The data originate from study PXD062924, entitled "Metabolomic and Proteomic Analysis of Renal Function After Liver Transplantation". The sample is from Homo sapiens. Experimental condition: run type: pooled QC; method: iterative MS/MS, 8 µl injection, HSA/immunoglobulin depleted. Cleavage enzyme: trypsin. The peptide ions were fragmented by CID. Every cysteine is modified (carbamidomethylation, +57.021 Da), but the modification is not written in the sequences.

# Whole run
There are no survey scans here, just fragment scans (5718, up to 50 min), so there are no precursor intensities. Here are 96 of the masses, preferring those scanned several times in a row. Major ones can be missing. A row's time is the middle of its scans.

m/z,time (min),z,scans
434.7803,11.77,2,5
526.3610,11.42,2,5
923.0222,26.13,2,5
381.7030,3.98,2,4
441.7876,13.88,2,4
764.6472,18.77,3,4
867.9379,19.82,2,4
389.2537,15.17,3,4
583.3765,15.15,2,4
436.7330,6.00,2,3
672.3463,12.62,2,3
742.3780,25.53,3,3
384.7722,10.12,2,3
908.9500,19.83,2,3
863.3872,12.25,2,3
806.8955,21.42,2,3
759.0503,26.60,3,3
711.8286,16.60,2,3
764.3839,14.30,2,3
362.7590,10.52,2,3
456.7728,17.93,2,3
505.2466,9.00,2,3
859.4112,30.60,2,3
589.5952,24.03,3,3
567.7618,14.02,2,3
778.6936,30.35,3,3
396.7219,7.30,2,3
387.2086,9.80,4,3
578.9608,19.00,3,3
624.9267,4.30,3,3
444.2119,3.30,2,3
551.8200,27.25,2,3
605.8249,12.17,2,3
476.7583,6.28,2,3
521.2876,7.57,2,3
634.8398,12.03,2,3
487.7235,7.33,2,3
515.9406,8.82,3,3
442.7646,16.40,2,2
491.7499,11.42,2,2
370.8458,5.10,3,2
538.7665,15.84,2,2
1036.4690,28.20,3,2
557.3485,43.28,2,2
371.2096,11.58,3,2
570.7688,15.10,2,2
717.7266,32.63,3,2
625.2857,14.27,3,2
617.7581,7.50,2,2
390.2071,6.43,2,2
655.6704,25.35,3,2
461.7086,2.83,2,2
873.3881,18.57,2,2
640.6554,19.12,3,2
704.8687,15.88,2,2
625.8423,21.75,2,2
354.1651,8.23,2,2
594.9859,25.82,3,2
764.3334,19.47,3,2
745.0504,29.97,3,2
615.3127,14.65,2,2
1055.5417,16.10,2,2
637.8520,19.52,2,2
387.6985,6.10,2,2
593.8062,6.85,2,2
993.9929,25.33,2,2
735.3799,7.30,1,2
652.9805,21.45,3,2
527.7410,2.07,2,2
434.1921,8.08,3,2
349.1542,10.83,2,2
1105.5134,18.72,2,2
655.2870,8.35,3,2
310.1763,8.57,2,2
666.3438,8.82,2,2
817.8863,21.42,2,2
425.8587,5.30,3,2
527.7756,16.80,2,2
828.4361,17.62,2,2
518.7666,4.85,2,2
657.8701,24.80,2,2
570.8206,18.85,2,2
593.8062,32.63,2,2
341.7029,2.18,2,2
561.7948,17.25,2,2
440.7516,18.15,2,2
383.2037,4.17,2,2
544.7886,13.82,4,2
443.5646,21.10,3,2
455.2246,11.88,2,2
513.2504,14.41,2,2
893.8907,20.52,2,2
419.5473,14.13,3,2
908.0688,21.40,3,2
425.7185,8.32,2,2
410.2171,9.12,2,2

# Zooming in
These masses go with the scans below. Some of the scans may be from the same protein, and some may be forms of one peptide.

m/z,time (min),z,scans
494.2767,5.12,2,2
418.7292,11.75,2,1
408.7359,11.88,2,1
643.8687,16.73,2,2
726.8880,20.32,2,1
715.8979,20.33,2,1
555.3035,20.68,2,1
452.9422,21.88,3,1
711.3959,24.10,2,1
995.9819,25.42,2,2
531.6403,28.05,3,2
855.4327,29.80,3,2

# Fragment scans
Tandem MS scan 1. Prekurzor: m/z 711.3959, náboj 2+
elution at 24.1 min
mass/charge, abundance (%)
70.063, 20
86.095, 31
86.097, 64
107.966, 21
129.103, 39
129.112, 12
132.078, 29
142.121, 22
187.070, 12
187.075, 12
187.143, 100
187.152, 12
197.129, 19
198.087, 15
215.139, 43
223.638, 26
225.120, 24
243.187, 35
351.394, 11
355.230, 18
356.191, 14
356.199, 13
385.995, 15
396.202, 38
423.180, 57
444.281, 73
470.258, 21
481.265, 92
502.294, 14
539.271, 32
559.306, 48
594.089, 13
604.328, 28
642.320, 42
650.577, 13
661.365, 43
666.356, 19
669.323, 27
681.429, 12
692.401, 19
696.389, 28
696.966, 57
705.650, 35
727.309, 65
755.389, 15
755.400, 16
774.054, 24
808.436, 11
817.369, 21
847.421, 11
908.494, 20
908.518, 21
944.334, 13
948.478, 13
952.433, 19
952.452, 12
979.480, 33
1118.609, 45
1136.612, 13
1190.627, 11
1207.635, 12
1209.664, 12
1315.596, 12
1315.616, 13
What each peak is: 444.281 y(4), 559.306 y(5), 1136.612 y(10), 1207.635 y(11), 604.328 y(11)^2+, 215.139 b(2), 423.180 b(4), 129.103 y(1)-H2O, 1118.609 y(10)-H2O, 1190.627 y(11)-NH3, 197.129 b(2)-H2O, 187.143 a(2), 70.063 imm(P), 86.097 imm(L/I)
Hits:
  TLADLTLLDSPIK with a sodium ion in place of a proton (+21.982 Da); the site is not settled: toss-up, 40%

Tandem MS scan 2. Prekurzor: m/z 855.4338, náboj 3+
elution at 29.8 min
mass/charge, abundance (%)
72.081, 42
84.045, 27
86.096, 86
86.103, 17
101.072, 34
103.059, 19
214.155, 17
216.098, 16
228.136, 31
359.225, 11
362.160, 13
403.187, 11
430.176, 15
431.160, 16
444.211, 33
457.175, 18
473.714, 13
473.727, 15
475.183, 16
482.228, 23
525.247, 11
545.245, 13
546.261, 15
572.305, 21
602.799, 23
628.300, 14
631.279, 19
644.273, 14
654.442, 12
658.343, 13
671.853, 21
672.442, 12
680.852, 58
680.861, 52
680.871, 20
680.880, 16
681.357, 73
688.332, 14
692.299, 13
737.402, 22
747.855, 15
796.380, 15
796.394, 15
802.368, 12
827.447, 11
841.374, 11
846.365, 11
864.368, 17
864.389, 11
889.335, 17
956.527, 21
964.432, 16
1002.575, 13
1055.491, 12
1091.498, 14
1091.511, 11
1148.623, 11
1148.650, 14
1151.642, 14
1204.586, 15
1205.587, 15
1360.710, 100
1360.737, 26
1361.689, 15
What each peak is: 672.442 y(6), 1148.623 y(10), 1360.710 y(12), 680.861 y(12)^2+, 737.402 y(13)^2+, 216.098 b(2), 864.368 b(8), 1091.498 b(10), 1204.586 b(11), 654.442 y(6)-H2O, 671.853 y(12)-H2O^2+, 430.176 b(4)-H2O, 431.160 b(4)-NH3, 631.279 b(6)-NH3, 846.365 b(8)-H2O, 101.072 a(1), 444.211 internal-SEVQ, 475.183 internal-PDFD, 72.081 imm(V), 84.045 imm(E-H2O), 86.096 imm(L/I), 681.357 y(12)^2+ 13C, 1205.587 b(11) 13C
Hits:
  QSMTLSSEVQIPDFDVDLGTILR: very likely, 90%

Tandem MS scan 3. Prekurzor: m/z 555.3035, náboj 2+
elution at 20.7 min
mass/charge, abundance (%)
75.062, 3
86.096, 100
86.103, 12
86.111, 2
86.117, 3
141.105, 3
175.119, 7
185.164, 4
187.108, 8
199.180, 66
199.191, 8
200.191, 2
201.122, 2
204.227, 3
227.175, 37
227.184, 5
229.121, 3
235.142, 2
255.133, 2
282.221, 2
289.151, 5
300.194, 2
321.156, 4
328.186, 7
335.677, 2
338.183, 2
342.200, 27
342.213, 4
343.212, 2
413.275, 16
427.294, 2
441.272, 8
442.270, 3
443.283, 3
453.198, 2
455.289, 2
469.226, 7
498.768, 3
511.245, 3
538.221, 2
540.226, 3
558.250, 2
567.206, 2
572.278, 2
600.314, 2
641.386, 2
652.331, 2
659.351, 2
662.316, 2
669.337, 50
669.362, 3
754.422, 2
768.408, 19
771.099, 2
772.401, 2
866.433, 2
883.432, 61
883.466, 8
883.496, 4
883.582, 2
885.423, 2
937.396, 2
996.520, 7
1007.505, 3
What each peak is: 175.119 y(1), 338.183 y(2), 469.226 y(3), 669.337 y(5), 768.408 y(6), 883.432 y(7), 996.520 y(8), 498.768 y(8)^2+, 227.175 b(2), 342.200 b(3), 441.272 b(4), 641.386 b(6), 321.156 y(2)-NH3, 754.422 b(7)-H2O, 199.180 a(2), 413.275 a(4), 201.122 internal-IS, 300.194 internal-VIS, 328.186 internal-IDV, 86.096 imm(L/I)
Hits:
  LIDVISMYR: near certain, 99%

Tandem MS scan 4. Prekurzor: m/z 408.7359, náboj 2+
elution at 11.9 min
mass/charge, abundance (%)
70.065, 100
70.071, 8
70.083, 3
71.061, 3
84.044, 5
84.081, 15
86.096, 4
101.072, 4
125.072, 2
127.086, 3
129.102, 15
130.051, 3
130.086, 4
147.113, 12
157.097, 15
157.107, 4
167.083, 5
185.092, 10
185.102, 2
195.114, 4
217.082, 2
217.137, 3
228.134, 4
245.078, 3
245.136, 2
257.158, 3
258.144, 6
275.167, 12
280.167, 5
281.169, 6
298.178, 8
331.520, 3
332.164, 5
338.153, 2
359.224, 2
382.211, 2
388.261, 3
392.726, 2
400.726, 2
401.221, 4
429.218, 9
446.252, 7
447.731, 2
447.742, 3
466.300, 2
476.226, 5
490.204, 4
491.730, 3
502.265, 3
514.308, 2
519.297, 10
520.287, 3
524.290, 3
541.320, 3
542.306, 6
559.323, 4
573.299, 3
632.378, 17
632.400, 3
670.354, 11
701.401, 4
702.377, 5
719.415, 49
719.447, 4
What each peak is: 147.113 y(1), 275.167 y(2), 388.261 y(3), 519.297 y(4), 632.378 y(5), 719.415 y(6), 185.092 b(2), 298.178 b(3), 429.218 b(4), 542.306 b(5), 670.354 b(6), 129.102 y(1)-H2O, 130.086 y(1)-NH3, 258.144 y(2)-NH3, 502.265 y(4)-NH3, 701.401 y(6)-H2O, 702.377 y(6)-NH3, 167.083 b(2)-H2O, 280.167 b(3)-H2O, 524.290 b(5)-H2O, 157.097 a(2), 401.221 a(4), 514.308 a(5), 332.164 internal-SLM, 70.065 imm(P), 84.044 imm(Q-NH3), 84.081 imm(K-NH3), 86.096 imm(L/I), 101.072 imm(Q)
Hits:
  PSLMIQK: near certain, 99%

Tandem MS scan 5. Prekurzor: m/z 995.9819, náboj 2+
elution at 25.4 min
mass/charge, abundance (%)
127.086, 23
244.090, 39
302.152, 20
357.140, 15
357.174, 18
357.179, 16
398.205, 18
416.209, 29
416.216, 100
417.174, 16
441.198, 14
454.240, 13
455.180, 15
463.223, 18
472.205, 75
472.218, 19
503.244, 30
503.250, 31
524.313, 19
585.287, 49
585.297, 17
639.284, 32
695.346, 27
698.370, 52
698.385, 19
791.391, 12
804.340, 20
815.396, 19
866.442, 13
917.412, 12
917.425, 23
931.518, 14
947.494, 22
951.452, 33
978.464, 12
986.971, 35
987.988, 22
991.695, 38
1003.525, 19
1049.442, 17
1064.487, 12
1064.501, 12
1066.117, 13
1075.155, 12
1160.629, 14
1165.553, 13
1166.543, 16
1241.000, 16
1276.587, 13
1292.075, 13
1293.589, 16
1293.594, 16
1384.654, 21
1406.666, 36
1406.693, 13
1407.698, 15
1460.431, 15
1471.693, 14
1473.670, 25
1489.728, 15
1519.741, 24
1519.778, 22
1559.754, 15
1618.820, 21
What each peak is: 416.216 y(4), 503.244 y(5), 804.340 y(8), 917.425 y(9), 1064.487 y(10), 1165.553 y(11), 1293.594 y(12), 1406.666 y(13), 1519.778 y(14), 1618.820 y(15), 244.090 b(2), 472.205 b(4), 585.287 b(5), 698.370 b(6), 398.205 y(4)-H2O, 1276.587 y(12)-NH3, 455.180 b(4)-NH3, 1471.693 b(13)-NH3, 986.971 precursor-H2O^2+, 357.140 internal-SPGD, 357.174 internal-QEV
Hits:
  DQEVLLQTFLDDASPGDK: near certain, 99%

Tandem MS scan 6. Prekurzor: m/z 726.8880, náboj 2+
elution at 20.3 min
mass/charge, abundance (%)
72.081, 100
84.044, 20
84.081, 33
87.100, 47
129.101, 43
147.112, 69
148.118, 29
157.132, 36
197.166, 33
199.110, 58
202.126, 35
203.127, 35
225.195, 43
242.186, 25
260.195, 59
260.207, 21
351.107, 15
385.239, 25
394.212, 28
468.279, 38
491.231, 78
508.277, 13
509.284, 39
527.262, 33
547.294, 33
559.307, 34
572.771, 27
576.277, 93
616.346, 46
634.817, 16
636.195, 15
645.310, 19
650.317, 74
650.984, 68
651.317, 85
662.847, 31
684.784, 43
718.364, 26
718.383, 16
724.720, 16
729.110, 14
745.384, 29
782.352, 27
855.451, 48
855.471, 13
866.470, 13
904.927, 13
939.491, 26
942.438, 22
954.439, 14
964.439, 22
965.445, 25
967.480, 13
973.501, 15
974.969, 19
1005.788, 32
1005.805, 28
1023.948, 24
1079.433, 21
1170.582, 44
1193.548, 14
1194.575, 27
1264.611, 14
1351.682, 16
What each peak is: 147.112 y(1), 260.195 y(2), 508.277 y(4), 855.451 y(7), 634.817 y(11)^2+, 745.384 b(7), 129.101 y(1)-H2O, 242.186 y(2)-H2O, 576.277 y(10)-H2O^2+, 157.132 a(2), 718.364 precursor-NH3^2+, 72.081 imm(V), 84.044 imm(E-H2O), 84.081 imm(K-NH3)
Hits:
  ALVEQGFTVPEIK + a sodium ion in place of a proton (+21.982 Da) (site open): toss-up, 60%

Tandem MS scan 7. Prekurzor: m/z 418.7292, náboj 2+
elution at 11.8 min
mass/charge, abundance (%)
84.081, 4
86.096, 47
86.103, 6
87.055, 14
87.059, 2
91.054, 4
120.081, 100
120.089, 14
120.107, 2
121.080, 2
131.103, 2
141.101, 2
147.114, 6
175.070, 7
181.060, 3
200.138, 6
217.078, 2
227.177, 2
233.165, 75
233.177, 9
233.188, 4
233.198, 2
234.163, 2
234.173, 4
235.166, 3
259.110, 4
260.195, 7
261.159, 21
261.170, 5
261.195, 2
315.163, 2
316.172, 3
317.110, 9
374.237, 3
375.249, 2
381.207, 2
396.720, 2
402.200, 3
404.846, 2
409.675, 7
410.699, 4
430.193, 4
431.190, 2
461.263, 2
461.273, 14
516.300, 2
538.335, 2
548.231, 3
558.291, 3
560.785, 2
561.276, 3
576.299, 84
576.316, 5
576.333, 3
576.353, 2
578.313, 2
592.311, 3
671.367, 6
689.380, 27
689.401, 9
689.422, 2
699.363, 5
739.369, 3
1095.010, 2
What each peak is: 147.114 y(1), 260.195 y(2), 374.237 y(3), 461.273 y(4), 576.299 y(5), 689.380 y(6), 261.159 b(2), 558.291 y(5)-H2O, 671.367 y(6)-H2O, 233.165 a(2), 315.163 internal-SNI, 317.110 internal-DSN, 430.193 internal-LDSN, 84.081 imm(K-NH3), 86.096 imm(L/I), 87.055 imm(N), 120.081 imm(F)
Hits:
  FLDSNIK: near certain, 99%

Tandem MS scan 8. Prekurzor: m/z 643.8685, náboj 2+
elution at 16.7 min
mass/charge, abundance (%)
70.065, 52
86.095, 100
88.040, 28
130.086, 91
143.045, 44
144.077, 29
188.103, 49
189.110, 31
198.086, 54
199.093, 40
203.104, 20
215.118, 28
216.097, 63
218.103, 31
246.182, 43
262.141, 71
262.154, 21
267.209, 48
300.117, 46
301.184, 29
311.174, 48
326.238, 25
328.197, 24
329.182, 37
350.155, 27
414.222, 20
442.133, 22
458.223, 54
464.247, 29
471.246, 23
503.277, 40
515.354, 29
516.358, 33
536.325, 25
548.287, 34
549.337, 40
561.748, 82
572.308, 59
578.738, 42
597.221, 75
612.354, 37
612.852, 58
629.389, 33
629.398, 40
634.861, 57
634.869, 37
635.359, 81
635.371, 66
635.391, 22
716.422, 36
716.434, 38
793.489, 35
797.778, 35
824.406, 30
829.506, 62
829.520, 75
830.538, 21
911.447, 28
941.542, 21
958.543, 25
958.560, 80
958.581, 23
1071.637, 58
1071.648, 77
What each peak is: 246.182 y(2), 515.354 y(5), 629.398 y(6), 716.434 y(7), 829.520 y(8), 958.560 y(9), 1071.637 y(10), 536.325 y(10)^2+, 216.097 b(2), 329.182 b(3), 458.223 b(4), 130.086 y(1)-NH3, 941.542 y(9)-NH3, 198.086 b(2)-H2O, 311.174 b(3)-H2O, 911.447 b(9)-NH3, 188.103 a(2), 301.184 a(3), 634.861 precursor-H2O^2+, 635.359 precursor-NH3^2+, 86.095 imm(L/I)
Hits:
  NTLELSNGVIVK: near certain, 99%

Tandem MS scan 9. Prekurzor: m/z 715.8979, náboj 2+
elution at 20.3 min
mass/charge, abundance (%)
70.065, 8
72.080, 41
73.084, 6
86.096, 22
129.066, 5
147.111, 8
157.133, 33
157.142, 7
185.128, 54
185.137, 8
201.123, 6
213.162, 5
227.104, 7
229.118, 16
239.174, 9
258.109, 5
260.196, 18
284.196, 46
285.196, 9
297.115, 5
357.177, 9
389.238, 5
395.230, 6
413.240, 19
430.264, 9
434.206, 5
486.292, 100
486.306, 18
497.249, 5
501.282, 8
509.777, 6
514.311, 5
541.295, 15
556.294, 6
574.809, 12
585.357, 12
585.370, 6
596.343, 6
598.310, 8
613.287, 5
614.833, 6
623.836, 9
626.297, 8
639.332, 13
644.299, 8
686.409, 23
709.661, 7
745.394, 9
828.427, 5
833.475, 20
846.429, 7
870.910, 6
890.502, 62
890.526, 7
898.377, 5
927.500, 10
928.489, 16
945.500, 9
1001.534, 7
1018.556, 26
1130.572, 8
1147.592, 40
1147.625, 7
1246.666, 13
What each peak is: 147.111 y(1), 260.196 y(2), 389.238 y(3), 486.292 y(4), 585.357 y(5), 686.409 y(6), 833.475 y(7), 890.502 y(8), 1018.556 y(9), 509.777 y(9)^2+, 1147.592 y(10), 1246.666 y(11), 623.836 y(11)^2+, 185.128 b(2), 284.196 b(3), 413.240 b(4), 541.295 b(5), 598.310 b(6), 745.394 b(7), 846.429 b(8), 945.500 b(9), 1001.534 y(9)-NH3, 1130.572 y(10)-NH3, 614.833 y(11)-H2O^2+, 395.230 b(4)-H2O, 828.427 b(8)-H2O, 927.500 b(9)-H2O, 928.489 b(9)-NH3, 157.133 a(2), 201.123 internal-TV, 227.104 internal-PE, 229.118 internal-VE, 258.109 internal-EQ, 357.177 internal-VEQ, 70.065 imm(P), 72.080 imm(V), 86.096 imm(L/I), 73.084 imm(V) 13C
Hits:
  ALVEQGFTVPEIK: near certain, 99%

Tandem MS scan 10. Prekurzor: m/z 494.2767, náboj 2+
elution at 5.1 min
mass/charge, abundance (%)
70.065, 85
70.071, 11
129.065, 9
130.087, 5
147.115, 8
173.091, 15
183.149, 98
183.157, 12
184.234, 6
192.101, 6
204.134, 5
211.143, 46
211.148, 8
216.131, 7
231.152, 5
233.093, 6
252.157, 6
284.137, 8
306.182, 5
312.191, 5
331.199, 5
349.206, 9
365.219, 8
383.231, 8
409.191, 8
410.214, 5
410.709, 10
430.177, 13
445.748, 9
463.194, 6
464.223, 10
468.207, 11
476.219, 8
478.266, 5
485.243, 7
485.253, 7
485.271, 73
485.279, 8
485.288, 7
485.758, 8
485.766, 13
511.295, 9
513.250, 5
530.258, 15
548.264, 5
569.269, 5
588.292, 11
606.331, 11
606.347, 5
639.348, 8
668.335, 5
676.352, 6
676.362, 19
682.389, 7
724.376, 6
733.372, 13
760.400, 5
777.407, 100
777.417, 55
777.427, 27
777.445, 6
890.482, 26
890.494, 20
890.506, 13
What each peak is: 147.115 y(1), 349.206 y(3), 676.362 y(6), 777.407 y(7), 890.494 y(8), 445.748 y(8)^2+, 211.143 b(2), 312.191 b(3), 383.231 b(4), 511.295 b(5), 639.348 b(6), 130.087 y(1)-NH3, 331.199 y(3)-H2O, 588.292 y(5)-NH3, 365.219 b(4)-H2O, 183.149 a(2), 485.271 precursor-H2O^2+, 485.766 precursor-NH3^2+, 173.091 internal-TA, 70.065 imm(P)
Hits:
  PLTAQQTTK: near certain, 99%

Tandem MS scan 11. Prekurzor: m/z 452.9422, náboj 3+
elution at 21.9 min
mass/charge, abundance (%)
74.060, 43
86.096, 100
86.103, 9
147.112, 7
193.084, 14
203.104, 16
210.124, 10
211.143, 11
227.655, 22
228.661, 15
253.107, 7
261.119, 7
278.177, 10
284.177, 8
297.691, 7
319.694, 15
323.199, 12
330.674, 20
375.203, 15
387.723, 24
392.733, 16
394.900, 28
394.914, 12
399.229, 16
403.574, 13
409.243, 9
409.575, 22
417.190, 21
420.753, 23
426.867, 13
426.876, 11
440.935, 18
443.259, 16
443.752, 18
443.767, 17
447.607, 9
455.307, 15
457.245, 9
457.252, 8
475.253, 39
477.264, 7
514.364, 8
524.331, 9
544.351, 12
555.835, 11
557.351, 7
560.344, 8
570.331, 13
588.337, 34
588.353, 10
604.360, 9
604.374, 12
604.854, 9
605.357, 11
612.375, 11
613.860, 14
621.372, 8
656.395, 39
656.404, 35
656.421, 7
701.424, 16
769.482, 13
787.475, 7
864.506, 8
What each peak is: 147.112 y(1), 74.060 y(1)^2+, 227.655 y(4)^2+, 278.177 y(5)^2+, 656.395 y(6), 769.482 y(7), 211.143 b(2), 475.253 b(4), 588.337 b(5), 701.424 b(6), 319.694 y(6)-H2O^2+, 613.860 y(11)-NH3^2+, 457.245 b(4)-H2O, 570.331 b(5)-H2O, 560.344 a(5), 409.243 internal-TPPL, 86.096 imm(L/I)
Hits:
  LPYTIITTPPLK: near certain, 99%

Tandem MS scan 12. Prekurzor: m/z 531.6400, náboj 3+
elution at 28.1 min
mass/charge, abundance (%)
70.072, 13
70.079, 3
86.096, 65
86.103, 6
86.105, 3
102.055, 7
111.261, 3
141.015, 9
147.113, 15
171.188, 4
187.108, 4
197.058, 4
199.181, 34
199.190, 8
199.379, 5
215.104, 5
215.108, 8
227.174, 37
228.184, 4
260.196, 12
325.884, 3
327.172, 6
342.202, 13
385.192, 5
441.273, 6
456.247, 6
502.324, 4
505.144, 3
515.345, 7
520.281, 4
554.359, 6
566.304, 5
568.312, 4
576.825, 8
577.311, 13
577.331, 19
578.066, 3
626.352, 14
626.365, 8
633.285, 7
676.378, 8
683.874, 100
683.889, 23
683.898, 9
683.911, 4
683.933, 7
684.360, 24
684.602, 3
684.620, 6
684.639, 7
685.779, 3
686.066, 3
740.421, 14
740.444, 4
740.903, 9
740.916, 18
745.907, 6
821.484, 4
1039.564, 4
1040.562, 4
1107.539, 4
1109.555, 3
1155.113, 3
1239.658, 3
Against scan 3, this peptide measures about 483.31 Da heavier. The peaks in common include scan 3's b(2), b(3) and b(4). Moved by the same mass, divided by the ion's charge: that scan's y(2) to 821.484 (y(6) here), y(8)^2+ to 740.421 (y(12)^2+ here).
What each peak is: 147.113 y(1), 260.196 y(2), 502.324 y(4), 821.484 y(6), 1039.564 y(8), 520.281 y(8)^2+, 576.825 y(9)^2+, 626.365 y(10)^2+, 683.874 y(11)^2+, 740.421 y(12)^2+, 227.174 b(2), 342.202 b(3), 441.273 b(4), 554.359 b(5), 568.312 y(9)-NH3^2+, 199.181 a(2), 187.108 internal-DV-CO, 215.104 internal-DV, 86.096 imm(L/I), 102.055 imm(E), 740.916 y(12)^2+ 13C, 1040.562 y(8) 13C
Hits:
  LIDVISMYRELLK: near certain, 99%

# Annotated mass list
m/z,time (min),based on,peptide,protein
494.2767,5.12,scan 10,PLTAQQTTK,FN1
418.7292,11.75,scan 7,FLDSNIK,APOB
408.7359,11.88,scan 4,PSLMIQK,APOB
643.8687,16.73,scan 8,NTLELSNGVIVK,APOB
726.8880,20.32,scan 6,"ALVEQGFTVPEIK and a sodium ion in place of a proton (+21.982 Da), position not fixed by the fragments (uncertain)","APOB, if the peptide is right"
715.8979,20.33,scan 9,ALVEQGFTVPEIK,APOB
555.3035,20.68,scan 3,LIDVISMYR,APOB
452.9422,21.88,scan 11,LPYTIITTPPLK,APOB
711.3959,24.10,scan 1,TLADLTLLDSPIK + a sodium ion in place of a proton (+21.982 Da) (site open) (only a guess),"APOB, if the peptide is right"
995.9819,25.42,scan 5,DQEVLLQTFLDDASPGDK,APOB
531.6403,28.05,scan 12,LIDVISMYRELLK,APOB
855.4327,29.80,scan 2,QSMTLSSEVQIPDFDVDLGTILR,APOB

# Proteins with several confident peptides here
- Scans 2, 3, 4, 5, 7, 8, 9, 11 and 12: 9 peptides of Apolipoprotein B-100 (APOB, P04114). These scans cover residues 519-525, 540-557, 1056-1078, 1430-1436, 2579-2591, 2865-2876, 3137-3148 and 4262-4274 of its 4563 residues. Scans 1 and 6 may belong here too.